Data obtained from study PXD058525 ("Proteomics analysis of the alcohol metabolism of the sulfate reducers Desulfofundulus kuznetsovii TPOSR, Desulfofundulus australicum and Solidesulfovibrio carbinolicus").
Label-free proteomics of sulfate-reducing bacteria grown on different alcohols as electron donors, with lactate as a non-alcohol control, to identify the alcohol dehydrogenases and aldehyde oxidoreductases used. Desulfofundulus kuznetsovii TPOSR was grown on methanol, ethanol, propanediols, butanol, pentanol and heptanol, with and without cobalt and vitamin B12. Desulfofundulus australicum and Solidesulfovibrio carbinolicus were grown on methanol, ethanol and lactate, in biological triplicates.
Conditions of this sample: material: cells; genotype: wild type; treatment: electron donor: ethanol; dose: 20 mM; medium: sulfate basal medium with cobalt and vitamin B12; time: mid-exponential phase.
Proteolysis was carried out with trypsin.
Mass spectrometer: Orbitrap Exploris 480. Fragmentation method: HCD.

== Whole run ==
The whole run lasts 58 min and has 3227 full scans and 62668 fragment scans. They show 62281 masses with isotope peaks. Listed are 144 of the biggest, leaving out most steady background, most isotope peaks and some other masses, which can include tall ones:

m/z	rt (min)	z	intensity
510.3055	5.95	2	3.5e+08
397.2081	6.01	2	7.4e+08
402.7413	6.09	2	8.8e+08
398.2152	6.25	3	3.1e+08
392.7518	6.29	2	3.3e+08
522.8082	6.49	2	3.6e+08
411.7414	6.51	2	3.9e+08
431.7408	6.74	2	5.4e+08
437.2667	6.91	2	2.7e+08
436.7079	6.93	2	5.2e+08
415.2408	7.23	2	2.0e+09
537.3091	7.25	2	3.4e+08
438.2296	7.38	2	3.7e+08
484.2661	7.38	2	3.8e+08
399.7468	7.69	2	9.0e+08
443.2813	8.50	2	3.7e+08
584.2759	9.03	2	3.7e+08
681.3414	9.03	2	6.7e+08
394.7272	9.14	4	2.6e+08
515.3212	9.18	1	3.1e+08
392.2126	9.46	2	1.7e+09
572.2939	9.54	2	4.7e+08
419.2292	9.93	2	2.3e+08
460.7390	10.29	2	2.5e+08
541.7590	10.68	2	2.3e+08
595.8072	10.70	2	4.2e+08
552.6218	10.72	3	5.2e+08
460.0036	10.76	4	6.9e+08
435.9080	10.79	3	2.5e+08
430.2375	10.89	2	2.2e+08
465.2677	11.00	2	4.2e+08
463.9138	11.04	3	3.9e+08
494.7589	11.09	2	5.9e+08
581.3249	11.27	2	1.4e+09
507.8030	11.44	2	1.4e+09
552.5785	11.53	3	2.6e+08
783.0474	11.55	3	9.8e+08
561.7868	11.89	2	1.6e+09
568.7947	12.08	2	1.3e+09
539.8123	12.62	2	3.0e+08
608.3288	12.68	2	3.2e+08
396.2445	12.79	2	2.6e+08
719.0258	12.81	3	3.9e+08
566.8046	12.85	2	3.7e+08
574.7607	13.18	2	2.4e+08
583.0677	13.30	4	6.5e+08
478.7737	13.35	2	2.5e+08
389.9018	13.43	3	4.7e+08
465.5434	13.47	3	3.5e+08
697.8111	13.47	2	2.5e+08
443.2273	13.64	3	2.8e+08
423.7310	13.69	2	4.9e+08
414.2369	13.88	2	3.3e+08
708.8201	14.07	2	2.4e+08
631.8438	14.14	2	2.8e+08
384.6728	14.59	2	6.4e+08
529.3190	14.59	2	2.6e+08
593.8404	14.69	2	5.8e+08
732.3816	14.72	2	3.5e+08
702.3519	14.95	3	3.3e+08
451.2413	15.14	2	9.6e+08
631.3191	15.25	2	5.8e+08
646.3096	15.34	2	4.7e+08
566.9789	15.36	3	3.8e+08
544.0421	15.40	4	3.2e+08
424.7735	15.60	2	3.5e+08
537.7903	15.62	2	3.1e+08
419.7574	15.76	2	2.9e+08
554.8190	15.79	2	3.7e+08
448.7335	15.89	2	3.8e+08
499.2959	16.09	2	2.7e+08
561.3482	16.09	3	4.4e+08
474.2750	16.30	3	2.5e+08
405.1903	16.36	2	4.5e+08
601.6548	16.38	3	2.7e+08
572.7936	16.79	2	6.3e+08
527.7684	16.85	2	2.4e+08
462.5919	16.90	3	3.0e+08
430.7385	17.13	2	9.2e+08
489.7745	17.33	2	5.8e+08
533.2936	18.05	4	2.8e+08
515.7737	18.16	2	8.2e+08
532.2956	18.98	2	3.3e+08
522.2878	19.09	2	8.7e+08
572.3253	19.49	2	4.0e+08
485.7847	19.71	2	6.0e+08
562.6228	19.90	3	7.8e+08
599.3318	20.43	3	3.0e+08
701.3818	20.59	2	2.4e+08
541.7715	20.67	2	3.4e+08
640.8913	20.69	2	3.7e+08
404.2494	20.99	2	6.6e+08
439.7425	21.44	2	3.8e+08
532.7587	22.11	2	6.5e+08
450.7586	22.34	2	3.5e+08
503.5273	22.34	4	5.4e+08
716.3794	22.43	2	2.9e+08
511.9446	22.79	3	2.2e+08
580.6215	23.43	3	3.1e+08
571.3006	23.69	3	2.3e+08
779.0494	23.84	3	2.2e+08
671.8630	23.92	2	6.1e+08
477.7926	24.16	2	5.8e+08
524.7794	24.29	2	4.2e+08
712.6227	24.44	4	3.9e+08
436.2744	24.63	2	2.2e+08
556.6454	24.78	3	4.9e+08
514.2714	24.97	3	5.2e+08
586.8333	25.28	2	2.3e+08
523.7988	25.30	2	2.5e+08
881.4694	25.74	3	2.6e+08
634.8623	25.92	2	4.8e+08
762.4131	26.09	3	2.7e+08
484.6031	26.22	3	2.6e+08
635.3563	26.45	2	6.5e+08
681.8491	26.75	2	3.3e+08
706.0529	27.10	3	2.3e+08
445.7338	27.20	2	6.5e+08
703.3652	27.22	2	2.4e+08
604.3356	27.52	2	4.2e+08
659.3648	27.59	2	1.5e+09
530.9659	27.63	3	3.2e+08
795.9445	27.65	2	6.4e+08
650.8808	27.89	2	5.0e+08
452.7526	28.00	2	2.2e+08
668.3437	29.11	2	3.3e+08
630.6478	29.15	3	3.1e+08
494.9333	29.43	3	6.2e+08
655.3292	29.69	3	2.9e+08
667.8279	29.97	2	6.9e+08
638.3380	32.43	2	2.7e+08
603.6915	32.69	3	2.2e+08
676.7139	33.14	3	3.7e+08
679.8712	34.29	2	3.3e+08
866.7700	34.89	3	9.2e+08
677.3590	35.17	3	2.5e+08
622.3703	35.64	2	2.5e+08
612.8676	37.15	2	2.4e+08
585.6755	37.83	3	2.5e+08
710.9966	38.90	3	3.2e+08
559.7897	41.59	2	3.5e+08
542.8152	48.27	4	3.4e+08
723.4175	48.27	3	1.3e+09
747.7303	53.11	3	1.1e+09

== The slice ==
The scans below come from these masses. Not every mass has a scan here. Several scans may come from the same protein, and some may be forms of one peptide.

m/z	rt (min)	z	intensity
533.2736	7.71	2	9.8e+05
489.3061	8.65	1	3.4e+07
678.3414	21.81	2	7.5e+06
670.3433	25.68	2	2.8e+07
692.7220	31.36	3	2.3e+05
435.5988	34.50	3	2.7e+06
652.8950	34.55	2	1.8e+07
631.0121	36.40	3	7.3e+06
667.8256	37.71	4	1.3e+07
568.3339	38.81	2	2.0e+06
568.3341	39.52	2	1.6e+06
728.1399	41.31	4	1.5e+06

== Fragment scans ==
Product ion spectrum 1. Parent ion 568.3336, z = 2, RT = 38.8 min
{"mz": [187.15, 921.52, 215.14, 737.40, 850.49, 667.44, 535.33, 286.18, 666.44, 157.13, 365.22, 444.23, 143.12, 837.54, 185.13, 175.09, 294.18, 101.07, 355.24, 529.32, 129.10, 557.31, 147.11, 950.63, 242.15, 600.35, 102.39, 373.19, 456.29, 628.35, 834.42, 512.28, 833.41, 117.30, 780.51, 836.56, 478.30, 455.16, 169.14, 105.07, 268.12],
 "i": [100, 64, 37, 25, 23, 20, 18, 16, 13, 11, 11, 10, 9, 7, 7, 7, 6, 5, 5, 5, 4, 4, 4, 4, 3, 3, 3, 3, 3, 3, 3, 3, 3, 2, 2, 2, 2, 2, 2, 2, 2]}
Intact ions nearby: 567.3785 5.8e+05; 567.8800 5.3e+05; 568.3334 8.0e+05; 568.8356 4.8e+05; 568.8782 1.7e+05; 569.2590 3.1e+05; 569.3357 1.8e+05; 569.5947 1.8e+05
What it could be:
  TLALW(+15.99)GLAFK, probability 0.90
Protein: UDP-glucose 6-dehydrogenase (C3Y92_12650, A0A4P6I2H5, Solidesulfovibrio carbinolicus)
Ions assigned: 129.10 (y1-18), 147.11 (y1), 157.13 (internal LA-28), 185.13 (internal LA), 187.15 (a2), 215.14 (b2), 242.15 (internal GLA), 286.18 (b3), 294.18 (y2), 365.22 (y3), 373.19 (internal LW(+15.99)G), 444.23 (internal ALW(+15.99)G), 478.30 (y4), 535.33 (y5), 737.40 (y6), 850.49 (y7), 921.52 (y8)

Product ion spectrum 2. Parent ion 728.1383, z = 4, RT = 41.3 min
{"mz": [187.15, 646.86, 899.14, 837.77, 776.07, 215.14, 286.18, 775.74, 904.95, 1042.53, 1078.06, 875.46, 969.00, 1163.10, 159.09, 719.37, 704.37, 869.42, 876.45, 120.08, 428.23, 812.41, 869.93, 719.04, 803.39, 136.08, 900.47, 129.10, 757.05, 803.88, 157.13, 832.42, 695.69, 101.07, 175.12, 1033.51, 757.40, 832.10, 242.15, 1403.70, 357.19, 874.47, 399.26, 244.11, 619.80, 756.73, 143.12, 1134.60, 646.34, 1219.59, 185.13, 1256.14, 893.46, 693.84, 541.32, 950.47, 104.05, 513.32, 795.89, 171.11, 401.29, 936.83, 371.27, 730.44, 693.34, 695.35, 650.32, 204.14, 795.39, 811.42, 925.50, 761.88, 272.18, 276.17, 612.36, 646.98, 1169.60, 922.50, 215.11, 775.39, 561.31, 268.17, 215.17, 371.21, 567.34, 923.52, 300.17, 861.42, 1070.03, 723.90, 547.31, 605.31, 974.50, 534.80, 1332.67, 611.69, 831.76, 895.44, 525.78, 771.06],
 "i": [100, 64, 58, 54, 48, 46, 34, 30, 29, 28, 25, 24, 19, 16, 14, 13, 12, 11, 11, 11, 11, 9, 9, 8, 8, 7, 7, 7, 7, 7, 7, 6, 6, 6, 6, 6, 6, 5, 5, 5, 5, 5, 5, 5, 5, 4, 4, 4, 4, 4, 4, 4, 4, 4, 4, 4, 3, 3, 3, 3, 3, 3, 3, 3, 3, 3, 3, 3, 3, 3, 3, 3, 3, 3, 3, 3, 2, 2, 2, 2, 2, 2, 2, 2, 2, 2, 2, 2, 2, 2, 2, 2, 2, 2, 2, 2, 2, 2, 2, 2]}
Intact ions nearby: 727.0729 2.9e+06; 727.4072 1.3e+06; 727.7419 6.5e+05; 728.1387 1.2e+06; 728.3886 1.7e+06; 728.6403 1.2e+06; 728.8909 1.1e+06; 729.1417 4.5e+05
What it could be:
  TLALWGLAFKANTDDVRDASSFELIR, probability 0.99
Protein: UDP-glucose 6-dehydrogenase (C3Y92_12650, A0A4P6I2H5, Solidesulfovibrio carbinolicus)
Ions assigned: 120.08 (imm F), 143.12 (internal GL-28), 157.13 (internal LA-28), 159.09 (imm W), 171.11 (internal GL), 175.12 (y1), 185.13 (internal LA), 187.15 (a2), 215.14 (b2), 242.15 (internal GLA), 244.11 (internal WG), 268.17 (b3-18), 272.18 (internal LW-28), 276.17 (internal FK), 286.18 (b3), 300.17 (internal LW), 357.19 (internal LWG), 371.21 (internal ALW), 371.27 (a4), 399.26 (b4), 401.29 (y3), 428.23 (internal ALWG), 567.34 (b5-18), 646.34 (y17^3), 646.86 (y11^2), 695.35 (y18^3), 695.69 (y18^3 13C), 704.37 (y12^2), 719.04 (y19^3), 719.37 (y19^3 13C), 723.90 (precursor-17^4), 756.73 (y20^3), 761.88 (y13^2), 775.74 (y21^3), 776.07 (y21^3 13C), 803.39 (y14-18^2), 803.88 (y14-17^2), 812.41 (y14^2), 837.77 (y22^3), 869.42 (y15^2), 875.46 (y23^3), 899.14 (y24^3), 904.95 (y16^2), 922.50 (y8), 936.83 (y25^3), 969.00 (y17^2), 1042.53 (y18^2), 1078.06 (y19^2), 1134.60 (y20^2), 1163.10 (y21^2), 1256.14 (y22^2)

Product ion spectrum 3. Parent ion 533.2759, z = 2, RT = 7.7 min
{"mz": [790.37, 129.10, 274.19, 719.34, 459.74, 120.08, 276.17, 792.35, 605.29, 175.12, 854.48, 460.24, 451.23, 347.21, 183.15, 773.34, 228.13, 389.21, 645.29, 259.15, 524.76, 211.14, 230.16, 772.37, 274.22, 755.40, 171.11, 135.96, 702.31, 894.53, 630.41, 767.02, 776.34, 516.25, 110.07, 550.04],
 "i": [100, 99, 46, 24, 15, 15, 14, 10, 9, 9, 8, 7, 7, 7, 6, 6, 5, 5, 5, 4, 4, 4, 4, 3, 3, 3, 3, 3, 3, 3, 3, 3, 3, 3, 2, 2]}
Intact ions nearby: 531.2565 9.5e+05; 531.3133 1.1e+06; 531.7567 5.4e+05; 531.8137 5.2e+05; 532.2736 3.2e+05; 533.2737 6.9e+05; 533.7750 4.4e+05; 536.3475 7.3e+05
What it could be:
  FKANTDDVR, probability 0.99
Protein: UDP-glucose 6-dehydrogenase (C3Y92_12650, A0A4P6I2H5, Solidesulfovibrio carbinolicus)
Ions assigned: 120.08 (imm F), 175.12 (y1), 259.15 (b2-17), 274.19 (y2), 276.17 (b2), 347.21 (b3), 451.23 (y8-17^2), 459.74 (y8^2), 524.76 (precursor-17^2), 605.29 (y5), 702.31 (y6-17), 719.34 (y6), 772.37 (y7-18), 790.37 (y7), 792.35 (b7)

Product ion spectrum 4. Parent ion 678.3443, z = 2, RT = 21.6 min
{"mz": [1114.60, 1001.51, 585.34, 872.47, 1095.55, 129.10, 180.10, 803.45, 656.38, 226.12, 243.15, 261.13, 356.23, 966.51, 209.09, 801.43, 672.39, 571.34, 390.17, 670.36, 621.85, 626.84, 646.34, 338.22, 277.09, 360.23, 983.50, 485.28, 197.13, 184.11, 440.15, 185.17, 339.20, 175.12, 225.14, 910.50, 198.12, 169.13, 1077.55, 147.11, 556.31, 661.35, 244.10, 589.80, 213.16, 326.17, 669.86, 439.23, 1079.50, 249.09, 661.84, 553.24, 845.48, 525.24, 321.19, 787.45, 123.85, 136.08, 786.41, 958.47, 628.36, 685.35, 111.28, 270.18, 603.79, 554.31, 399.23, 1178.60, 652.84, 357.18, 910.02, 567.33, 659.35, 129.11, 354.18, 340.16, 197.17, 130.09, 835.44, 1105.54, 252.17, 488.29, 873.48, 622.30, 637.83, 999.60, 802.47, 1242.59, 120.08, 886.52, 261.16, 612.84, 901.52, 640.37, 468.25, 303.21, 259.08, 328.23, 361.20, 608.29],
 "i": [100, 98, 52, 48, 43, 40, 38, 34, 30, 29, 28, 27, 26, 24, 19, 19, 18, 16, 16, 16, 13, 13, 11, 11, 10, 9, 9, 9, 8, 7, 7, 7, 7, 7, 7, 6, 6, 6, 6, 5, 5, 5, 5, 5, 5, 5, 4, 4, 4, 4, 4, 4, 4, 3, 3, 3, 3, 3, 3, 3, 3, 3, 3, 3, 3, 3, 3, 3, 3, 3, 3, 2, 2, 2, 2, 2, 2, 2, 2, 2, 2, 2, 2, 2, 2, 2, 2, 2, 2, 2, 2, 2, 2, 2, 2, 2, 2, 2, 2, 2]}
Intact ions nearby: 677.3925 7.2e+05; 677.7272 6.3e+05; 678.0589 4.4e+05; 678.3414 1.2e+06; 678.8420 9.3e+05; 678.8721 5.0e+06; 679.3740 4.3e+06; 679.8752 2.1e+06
What it could be:
  IM(+15.99)EYFAPQGGVK, probability 0.99
Protein: UDP-glucose 6-dehydrogenase (C3Y92_12650, A0A4P6I2H5, Solidesulfovibrio carbinolicus)
Ions assigned: 120.08 (imm F), 129.10 (y1-18), 130.09 (y1-17), 136.08 (imm Y), 147.11 (y1), 197.13 (b2-64), 261.13 (b2), 303.21 (y3), 326.17 (b3-64), 340.16 (internal PQGG), 360.23 (y4), 390.17 (b3), 439.23 (internal PQGGV), 488.29 (y5), 525.24 (a4), 553.24 (b4), 585.34 (y6), 646.34 (precursor-64^2), 656.38 (y7), 786.41 (y8-17), 803.45 (y8), 966.51 (y9), 1095.55 (y10), 1178.60 (y11-64), 1242.59 (y11)
Probable co-eluting peptide: NKLEAETPIWR, charge 2, m/z 678.87; its peaks: 175.12 (y1), 243.15 (b2), 356.23 (b3), 361.20 (y2), 485.28 (b4), 556.31 (b5), 571.34 (y4), 672.39 (y5), 801.43 (y6), 872.47 (y7), 1001.51 (y8), 1114.60 (y9)

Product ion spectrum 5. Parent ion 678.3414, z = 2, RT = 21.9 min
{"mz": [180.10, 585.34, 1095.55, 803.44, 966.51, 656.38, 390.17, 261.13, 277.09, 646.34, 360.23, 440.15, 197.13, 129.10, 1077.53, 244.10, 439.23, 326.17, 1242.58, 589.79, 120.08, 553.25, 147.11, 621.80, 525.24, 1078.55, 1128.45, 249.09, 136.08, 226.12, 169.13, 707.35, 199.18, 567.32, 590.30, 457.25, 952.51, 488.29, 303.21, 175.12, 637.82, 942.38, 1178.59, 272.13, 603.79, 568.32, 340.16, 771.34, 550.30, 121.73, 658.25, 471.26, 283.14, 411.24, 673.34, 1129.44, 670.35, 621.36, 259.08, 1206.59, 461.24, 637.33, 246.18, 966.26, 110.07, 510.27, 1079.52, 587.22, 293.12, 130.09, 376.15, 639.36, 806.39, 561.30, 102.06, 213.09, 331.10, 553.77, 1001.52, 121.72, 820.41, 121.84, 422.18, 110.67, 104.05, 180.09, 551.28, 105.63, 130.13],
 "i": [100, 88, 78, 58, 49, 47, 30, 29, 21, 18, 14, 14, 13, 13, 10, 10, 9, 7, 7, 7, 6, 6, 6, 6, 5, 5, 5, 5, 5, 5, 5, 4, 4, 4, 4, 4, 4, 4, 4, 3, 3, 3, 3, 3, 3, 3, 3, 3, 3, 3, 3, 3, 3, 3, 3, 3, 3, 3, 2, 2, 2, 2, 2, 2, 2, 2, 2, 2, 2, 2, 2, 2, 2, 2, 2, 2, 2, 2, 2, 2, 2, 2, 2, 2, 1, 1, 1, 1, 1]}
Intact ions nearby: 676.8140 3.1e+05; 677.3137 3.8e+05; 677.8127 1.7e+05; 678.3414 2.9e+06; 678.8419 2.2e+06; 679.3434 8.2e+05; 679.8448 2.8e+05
The same precursor as scan 4 and at about the same time. The peaks in common include that scan's y4, y5, y6, y7, y8, y9, y10 and y11.
What it could be:
  IM(+15.99)EYFAPQGGVK, probability 0.99
Protein: UDP-glucose 6-dehydrogenase (C3Y92_12650, A0A4P6I2H5, Solidesulfovibrio carbinolicus)
Ions assigned: 102.06 (imm E), 104.05 (imm M), 120.08 (imm F), 129.10 (y1-18), 130.09 (y1-17), 136.08 (imm Y), 147.11 (y1), 197.13 (b2-64), 226.12 (internal PQ), 246.18 (y2), 249.09 (internal M(+15.99)E-28), 259.08 (internal M(+15.99)E-18), 261.13 (b2), 277.09 (internal M(+15.99)E), 283.14 (internal PQG), 303.21 (y3), 326.17 (b3-64), 340.16 (internal PQGG), 360.23 (y4), 390.17 (b3), 440.15 (internal M(+15.99)EY), 471.26 (y5-17), 488.29 (y5), 568.32 (y6-17), 585.34 (y6), 587.22 (internal M(+15.99)EYF), 621.80 (y11^2), 646.34 (precursor-64^2), 656.38 (y7), 707.35 (b6-64), 771.34 (b6), 803.44 (y8), 966.51 (y9), 1095.55 (y10), 1178.59 (y11-64), 1242.58 (y11)

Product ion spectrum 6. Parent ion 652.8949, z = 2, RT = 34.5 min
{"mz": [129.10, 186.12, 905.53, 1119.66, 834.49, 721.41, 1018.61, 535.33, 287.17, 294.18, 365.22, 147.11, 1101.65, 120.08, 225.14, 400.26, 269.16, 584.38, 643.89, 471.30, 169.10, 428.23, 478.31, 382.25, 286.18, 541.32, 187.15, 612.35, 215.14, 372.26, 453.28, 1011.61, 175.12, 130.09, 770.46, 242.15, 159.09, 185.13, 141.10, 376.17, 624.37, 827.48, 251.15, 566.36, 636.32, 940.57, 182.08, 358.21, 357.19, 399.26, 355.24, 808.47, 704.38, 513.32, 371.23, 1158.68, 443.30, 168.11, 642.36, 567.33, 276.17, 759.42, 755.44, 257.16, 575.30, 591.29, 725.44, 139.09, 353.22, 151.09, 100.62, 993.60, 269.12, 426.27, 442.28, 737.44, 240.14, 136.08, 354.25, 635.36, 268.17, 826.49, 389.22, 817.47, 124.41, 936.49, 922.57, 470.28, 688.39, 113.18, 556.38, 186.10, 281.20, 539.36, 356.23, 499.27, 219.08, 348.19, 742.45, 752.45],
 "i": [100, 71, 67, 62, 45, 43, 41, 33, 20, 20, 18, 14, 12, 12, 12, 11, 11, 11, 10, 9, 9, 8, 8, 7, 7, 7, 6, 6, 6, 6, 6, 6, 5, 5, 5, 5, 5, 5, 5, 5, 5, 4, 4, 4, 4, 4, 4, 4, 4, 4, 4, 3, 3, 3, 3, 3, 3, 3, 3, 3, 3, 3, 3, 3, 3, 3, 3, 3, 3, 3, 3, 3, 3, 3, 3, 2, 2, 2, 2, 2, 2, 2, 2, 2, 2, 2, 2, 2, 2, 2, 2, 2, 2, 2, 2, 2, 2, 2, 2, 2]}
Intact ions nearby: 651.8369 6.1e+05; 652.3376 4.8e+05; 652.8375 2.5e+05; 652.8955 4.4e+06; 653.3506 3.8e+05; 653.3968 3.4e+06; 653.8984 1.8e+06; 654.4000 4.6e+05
Against scan 1, this peptide measures about 169.12 Da heavier. The peaks in common include scan 1's y1, y2, y3, y4 and y5.
What it could be:
  GKTLALWGLAFK, probability 0.99
Protein: UDP-glucose 6-dehydrogenase (C3Y92_12650, A0A4P6I2H5, Solidesulfovibrio carbinolicus)
Ions assigned: 120.08 (imm F), 129.10 (y1-18), 130.09 (y1-17), 147.11 (y1), 159.09 (imm W), 168.11 (b2-18), 169.10 (b2-17), 185.13 (internal LA), 186.12 (b2), 187.15 (internal TL-28), 215.14 (internal TL), 242.15 (internal GLA), 268.17 (internal TLA-18), 269.16 (b3-18), 276.17 (y2-18), 286.18 (internal TLA), 287.17 (b3), 294.18 (y2), 348.19 (y3-17), 357.19 (internal LWG), 365.22 (y3), 372.26 (a4), 382.25 (b4-18), 389.22 (internal GLAF), 399.26 (internal TLAL), 400.26 (b4), 428.23 (internal ALWG), 443.30 (a5), 453.28 (b5-18), 470.28 (internal LWGL), 471.30 (b5), 478.31 (y4), 535.33 (y5), 556.38 (a6), 566.36 (b6-18), 584.38 (b6), 643.89 (precursor-18^2), 704.38 (y6-17), 721.41 (y6), 752.45 (b7-18), 770.46 (b7), 817.47 (y7-17), 827.48 (b8), 834.49 (y7), 905.53 (y8), 940.57 (b9), 993.60 (b10-18), 1011.61 (b10), 1018.61 (y9), 1101.65 (y10-18), 1119.66 (y10), 1158.68 (b11)

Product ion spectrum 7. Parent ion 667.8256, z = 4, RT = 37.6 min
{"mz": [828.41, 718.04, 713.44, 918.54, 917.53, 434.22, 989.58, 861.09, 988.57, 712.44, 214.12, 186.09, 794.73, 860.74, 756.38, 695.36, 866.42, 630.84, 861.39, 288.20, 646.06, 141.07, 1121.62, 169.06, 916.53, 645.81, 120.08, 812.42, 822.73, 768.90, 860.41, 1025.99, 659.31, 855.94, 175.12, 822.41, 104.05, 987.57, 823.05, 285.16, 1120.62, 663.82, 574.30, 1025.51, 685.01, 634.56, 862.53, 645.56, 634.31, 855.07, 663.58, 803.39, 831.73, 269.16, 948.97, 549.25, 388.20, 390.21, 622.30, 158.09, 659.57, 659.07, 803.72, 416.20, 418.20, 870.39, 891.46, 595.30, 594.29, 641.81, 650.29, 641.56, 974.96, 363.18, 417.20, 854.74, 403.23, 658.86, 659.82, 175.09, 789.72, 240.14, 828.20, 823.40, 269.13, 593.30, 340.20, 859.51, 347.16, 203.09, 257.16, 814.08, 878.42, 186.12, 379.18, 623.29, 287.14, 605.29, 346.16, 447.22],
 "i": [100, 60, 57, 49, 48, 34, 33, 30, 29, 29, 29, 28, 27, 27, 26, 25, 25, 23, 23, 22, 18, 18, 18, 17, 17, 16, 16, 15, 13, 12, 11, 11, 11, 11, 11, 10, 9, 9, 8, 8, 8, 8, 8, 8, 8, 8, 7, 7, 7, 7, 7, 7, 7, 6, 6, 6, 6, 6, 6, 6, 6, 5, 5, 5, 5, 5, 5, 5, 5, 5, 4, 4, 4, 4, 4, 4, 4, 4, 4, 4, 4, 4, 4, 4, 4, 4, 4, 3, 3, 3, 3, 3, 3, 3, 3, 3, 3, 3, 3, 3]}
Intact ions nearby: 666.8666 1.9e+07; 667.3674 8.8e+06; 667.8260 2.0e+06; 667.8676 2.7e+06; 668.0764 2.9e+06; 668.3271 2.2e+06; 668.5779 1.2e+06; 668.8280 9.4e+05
What it could be:
  ANTDDVRDASSFELIRDLTDAGMR, probability 0.99
Protein: UDP-glucose 6-dehydrogenase (C3Y92_12650, A0A4P6I2H5, Solidesulfovibrio carbinolicus)
Ions assigned: 104.05 (imm M), 120.08 (imm F), 158.09 (a2), 169.06 (b2-17), 175.12 (y1), 186.09 (b2), 269.13 (b3-18), 287.14 (b3), 346.16 (y3-17), 363.18 (y3), 390.21 (internal FEL), 417.20 (y4-17), 434.22 (y4), 549.25 (y5), 574.30 (y10^2), 630.84 (y11^2), 650.29 (y6), 663.58 (precursor-17^4), 663.82 (precursor-17^4 13C), 685.01 (y18^3), 695.36 (y12^2), 718.04 (y19^3), 756.38 (y20^3), 768.90 (y13^2), 794.73 (y21^3), 812.42 (y14^2), 828.41 (y22^3), 855.94 (y15^2), 860.41 (y8-18), 861.39 (y8-17), 866.42 (y23^3), 878.42 (y8), 891.46 (y16^2), 948.97 (y17^2)
Probable co-eluting peptide: GGVMAGFPLVDIR, charge 2, m/z 666.36; its peaks: 214.12 (b3), 288.20 (y2), 403.23 (y3), 416.20 (b5), 712.44 (y6), 859.51 (y7), 916.53 (y8), 987.57 (y9)

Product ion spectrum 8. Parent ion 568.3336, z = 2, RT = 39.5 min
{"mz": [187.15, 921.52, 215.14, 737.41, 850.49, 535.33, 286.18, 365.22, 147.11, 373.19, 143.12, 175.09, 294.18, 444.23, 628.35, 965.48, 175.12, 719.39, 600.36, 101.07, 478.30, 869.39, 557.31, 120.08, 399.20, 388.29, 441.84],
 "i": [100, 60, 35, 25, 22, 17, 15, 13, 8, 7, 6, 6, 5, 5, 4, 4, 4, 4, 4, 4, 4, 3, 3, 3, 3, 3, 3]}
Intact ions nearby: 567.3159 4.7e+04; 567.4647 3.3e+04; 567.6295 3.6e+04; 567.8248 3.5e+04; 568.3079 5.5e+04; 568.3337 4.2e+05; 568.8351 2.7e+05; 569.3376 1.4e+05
The same precursor as scan 1. Shared peaks include that scan's y1, y2, y3, y4, y5, y6, y7 and y8.
What it could be:
  TLALW(+15.99)GLAFK, probability 0.90
Protein: UDP-glucose 6-dehydrogenase (C3Y92_12650, A0A4P6I2H5, Solidesulfovibrio carbinolicus)
Ions assigned: 120.08 (imm F), 147.11 (y1), 187.15 (a2), 215.14 (b2), 286.18 (b3), 294.18 (y2), 365.22 (y3), 373.19 (internal LW(+15.99)G), 444.23 (internal ALW(+15.99)G), 478.30 (y4), 535.33 (y5), 737.41 (y6), 850.49 (y7), 921.52 (y8)

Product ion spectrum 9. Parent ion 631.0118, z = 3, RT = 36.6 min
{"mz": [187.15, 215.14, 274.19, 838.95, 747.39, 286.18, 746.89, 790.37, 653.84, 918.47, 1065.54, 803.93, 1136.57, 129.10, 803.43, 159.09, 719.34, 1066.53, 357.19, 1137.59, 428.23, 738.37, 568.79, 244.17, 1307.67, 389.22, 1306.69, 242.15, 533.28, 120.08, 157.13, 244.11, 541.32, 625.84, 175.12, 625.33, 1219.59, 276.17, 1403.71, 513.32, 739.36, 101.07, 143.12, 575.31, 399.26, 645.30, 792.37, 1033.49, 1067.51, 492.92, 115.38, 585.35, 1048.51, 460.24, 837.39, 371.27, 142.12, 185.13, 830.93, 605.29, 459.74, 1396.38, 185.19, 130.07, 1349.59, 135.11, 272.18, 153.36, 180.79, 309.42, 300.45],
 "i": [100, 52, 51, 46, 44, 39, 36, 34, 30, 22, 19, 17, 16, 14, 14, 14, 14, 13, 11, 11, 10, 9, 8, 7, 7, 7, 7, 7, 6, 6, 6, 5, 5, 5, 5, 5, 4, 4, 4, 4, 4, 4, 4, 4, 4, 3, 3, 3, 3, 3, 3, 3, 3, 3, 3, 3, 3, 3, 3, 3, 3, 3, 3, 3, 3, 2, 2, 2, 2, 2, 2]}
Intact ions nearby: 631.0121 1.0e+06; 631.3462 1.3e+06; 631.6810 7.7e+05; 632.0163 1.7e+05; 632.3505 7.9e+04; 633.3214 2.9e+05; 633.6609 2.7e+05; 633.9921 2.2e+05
Against scan 3, the neutral mass is about 825.48 Da heavier. The peaks in common include that scan's y1, y2, y5, y6, y7 and y8^2.
What it could be:
  TLALWGLAFKANTDDVR, probability 0.99
Protein: UDP-glucose 6-dehydrogenase (C3Y92_12650, A0A4P6I2H5, Solidesulfovibrio carbinolicus)
Ions assigned: 120.08 (imm F), 157.13 (internal LA-28), 159.09 (imm W), 175.12 (y1), 185.13 (internal LA), 187.15 (a2), 215.14 (b2), 242.15 (internal GLA), 244.11 (y4-17^2), 274.19 (y2), 276.17 (internal FK), 286.18 (b3), 357.19 (internal LWG), 371.27 (a4), 389.22 (y3), 399.26 (b4), 428.23 (internal ALWG), 459.74 (y8^2), 533.28 (y9^2), 568.79 (y10^2), 585.35 (b5), 605.29 (y5), 625.33 (y11^2), 653.84 (y12^2), 719.34 (y6), 738.37 (y13-17^2), 746.89 (y13^2), 747.39 (y13^2 13C), 790.37 (y7), 803.43 (y14^2), 803.93 (y14^2 13C), 838.95 (y15^2), 918.47 (y8), 1048.51 (y9-17), 1065.54 (y9), 1136.57 (y10), 1306.69 (y12)

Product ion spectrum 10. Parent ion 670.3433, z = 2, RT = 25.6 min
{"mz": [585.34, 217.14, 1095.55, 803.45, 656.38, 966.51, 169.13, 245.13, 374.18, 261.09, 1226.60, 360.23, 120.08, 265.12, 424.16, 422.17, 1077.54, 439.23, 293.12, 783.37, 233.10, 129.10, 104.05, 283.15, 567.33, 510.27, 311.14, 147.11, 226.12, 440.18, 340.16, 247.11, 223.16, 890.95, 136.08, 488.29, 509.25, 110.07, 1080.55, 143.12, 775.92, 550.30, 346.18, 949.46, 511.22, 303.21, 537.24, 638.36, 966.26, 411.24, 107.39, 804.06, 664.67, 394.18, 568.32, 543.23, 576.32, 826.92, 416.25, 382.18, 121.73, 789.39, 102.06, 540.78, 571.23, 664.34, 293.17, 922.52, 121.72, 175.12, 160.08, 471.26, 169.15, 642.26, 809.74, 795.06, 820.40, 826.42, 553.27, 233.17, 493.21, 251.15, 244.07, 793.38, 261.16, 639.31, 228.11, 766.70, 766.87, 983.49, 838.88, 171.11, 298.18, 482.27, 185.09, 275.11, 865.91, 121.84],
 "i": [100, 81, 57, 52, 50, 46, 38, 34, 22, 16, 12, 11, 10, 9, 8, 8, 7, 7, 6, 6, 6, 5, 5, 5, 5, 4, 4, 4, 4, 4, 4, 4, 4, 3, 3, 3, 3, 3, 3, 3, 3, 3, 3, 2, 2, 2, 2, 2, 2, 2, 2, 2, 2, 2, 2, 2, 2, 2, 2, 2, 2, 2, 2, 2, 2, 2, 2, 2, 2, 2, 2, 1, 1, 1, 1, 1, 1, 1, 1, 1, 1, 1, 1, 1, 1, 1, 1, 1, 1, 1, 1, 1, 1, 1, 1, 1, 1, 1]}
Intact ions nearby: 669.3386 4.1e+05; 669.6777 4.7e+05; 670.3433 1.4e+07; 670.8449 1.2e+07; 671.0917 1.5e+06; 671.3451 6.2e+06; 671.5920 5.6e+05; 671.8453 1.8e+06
Compared with scan 5, the neutral mass is about 16.00 Da lighter. Shared peaks include scan 5's y3, y4, y5, y6, y7, y8, y9 and y10. Shifted by that mass: scan 5's b2 to 245.13, b3 to 374.18, y11 to 1226.60.
What it could be:
  IMEYFAPQGGVK, probability 0.99
Protein: UDP-glucose 6-dehydrogenase (C3Y92_12650, A0A4P6I2H5, Solidesulfovibrio carbinolicus)
Ions assigned: 102.06 (imm E), 104.05 (imm M), 120.08 (imm F), 129.10 (y1-18), 136.08 (imm Y), 147.11 (y1), 217.14 (a2), 226.12 (internal PQ), 233.10 (internal ME-28), 245.13 (b2), 261.09 (internal ME), 265.12 (internal EY-28), 275.11 (internal EY-18), 283.15 (internal YF-28), 293.12 (internal EY), 293.17 (y6^2), 303.21 (y3), 311.14 (internal YF), 340.16 (internal PQGG), 346.18 (a3), 360.23 (y4), 374.18 (b3), 382.18 (internal YFA), 424.16 (internal MEY), 439.23 (internal PQGGV), 440.18 (internal EYF), 471.26 (y5-17), 488.29 (y5), 509.25 (a4), 511.22 (internal EYFA), 537.24 (b4), 571.23 (internal MEYF), 585.34 (y6), 656.38 (y7), 803.45 (y8), 966.51 (y9), 1077.54 (y10-18), 1095.55 (y10), 1226.60 (y11)

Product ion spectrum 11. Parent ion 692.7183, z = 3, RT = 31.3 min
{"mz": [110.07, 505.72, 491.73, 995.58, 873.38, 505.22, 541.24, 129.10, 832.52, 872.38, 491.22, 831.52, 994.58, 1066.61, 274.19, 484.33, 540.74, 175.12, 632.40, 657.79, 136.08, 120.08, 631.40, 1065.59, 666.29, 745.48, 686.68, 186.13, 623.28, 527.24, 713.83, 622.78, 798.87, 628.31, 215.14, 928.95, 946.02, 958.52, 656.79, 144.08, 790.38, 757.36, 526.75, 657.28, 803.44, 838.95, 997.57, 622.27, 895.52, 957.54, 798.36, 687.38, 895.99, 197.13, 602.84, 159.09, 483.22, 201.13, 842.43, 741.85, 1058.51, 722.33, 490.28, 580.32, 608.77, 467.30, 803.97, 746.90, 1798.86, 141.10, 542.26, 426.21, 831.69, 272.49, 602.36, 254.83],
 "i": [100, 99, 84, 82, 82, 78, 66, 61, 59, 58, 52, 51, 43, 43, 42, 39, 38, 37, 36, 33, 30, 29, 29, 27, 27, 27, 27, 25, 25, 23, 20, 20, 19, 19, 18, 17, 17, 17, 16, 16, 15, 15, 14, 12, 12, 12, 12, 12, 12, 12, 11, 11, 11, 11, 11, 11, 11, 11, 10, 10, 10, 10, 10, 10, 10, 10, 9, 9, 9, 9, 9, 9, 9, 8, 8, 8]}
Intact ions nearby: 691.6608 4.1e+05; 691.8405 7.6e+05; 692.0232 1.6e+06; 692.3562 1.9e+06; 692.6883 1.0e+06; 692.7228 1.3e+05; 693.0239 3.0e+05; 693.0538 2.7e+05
Relative to scan 9, the neutral mass is about 185.12 Da heavier. Shared peaks include that scan's y1, y2, y7, y14^2 and y15^2.
What it could be:
  GKTLALWGLAFKANTDDVR, probability 0.80
Protein: UDP-glucose 6-dehydrogenase (C3Y92_12650, A0A4P6I2H5, Solidesulfovibrio carbinolicus), if the peptide is right
Ions assigned: 120.08 (imm F), 159.09 (imm W), 175.12 (y1), 186.13 (b2), 274.19 (y2), 790.38 (y7), 803.44 (y14^2), 838.95 (y15^2), 946.02 (y17^2), 994.58 (b10-17)
Probable co-eluting peptide: AGIRDDEDHAYSLFPVLR, charge 3, m/z 692.02; its peaks: 484.33 (y4), 628.31 (b6), 631.40 (y5), 757.36 (b7)

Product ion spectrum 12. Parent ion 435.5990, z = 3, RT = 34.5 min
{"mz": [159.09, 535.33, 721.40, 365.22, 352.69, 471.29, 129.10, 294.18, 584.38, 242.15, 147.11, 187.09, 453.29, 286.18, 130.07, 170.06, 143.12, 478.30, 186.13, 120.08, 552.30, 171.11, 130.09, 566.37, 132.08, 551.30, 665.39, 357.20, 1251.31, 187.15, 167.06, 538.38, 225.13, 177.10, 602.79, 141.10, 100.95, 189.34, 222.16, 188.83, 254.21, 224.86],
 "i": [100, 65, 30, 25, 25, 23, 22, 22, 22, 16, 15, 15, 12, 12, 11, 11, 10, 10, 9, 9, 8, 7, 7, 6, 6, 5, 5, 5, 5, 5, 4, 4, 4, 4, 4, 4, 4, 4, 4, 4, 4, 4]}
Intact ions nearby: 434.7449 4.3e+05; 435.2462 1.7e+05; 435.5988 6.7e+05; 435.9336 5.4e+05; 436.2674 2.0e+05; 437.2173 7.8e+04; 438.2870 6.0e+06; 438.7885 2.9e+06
The same neutral mass as scan 6, in a different charge state and at about the same time. The peaks in common include scan 6's b5, b6, y1, y2, y3, y4, y5 and y6.
What it could be:
  GKTLALWGLAFK, probability 0.99
Protein: UDP-glucose 6-dehydrogenase (C3Y92_12650, A0A4P6I2H5, Solidesulfovibrio carbinolicus)
Ions assigned: 120.08 (imm F), 129.10 (y1-18), 130.09 (y1-17), 143.12 (internal GL-28), 147.11 (y1), 159.09 (imm W), 171.11 (internal GL), 186.13 (b2), 242.15 (internal GLA), 286.18 (internal TLA), 294.18 (y2), 352.69 (y6-17^2), 357.20 (internal LWG), 365.22 (y3), 453.29 (b5-18), 471.29 (b5), 478.30 (y4), 535.33 (y5), 566.37 (b6-18), 584.38 (b6), 721.40 (y6)

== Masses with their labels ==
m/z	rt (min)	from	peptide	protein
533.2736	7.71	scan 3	FKANTDDVR	UDP-glucose 6-dehydrogenase (A0A4P6I2H5)
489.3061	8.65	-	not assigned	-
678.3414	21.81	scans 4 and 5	IM(+15.99)EYFAPQGGVK	UDP-glucose 6-dehydrogenase (A0A4P6I2H5)
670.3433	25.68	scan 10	IMEYFAPQGGVK	UDP-glucose 6-dehydrogenase (A0A4P6I2H5)
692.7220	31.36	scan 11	GKTLALWGLAFKANTDDVR (uncertain)	UDP-glucose 6-dehydrogenase (A0A4P6I2H5), if the peptide is right
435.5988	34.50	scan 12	GKTLALWGLAFK	UDP-glucose 6-dehydrogenase (A0A4P6I2H5)
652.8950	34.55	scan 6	GKTLALWGLAFK	UDP-glucose 6-dehydrogenase (A0A4P6I2H5)
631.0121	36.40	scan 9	TLALWGLAFKANTDDVR	UDP-glucose 6-dehydrogenase (A0A4P6I2H5)
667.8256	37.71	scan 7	ANTDDVRDASSFELIRDLTDAGMR	UDP-glucose 6-dehydrogenase (A0A4P6I2H5)
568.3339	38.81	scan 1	TLALW(+15.99)GLAFK	UDP-glucose 6-dehydrogenase (A0A4P6I2H5)
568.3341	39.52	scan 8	TLALW(+15.99)GLAFK	UDP-glucose 6-dehydrogenase (A0A4P6I2H5)
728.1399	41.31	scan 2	TLALWGLAFKANTDDVRDASSFELIR	UDP-glucose 6-dehydrogenase (A0A4P6I2H5)

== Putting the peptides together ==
- Scans 1, 2, 3, 4, 5, 6, 7, 8, 9, 10 and 12: 7 peptides of UDP-glucose 6-dehydrogenase (C3Y92_12650, A0A4P6I2H5, Solidesulfovibrio carbinolicus). These scans cover residues 306-353 of its 446 residues. Scan 11 may belong here too.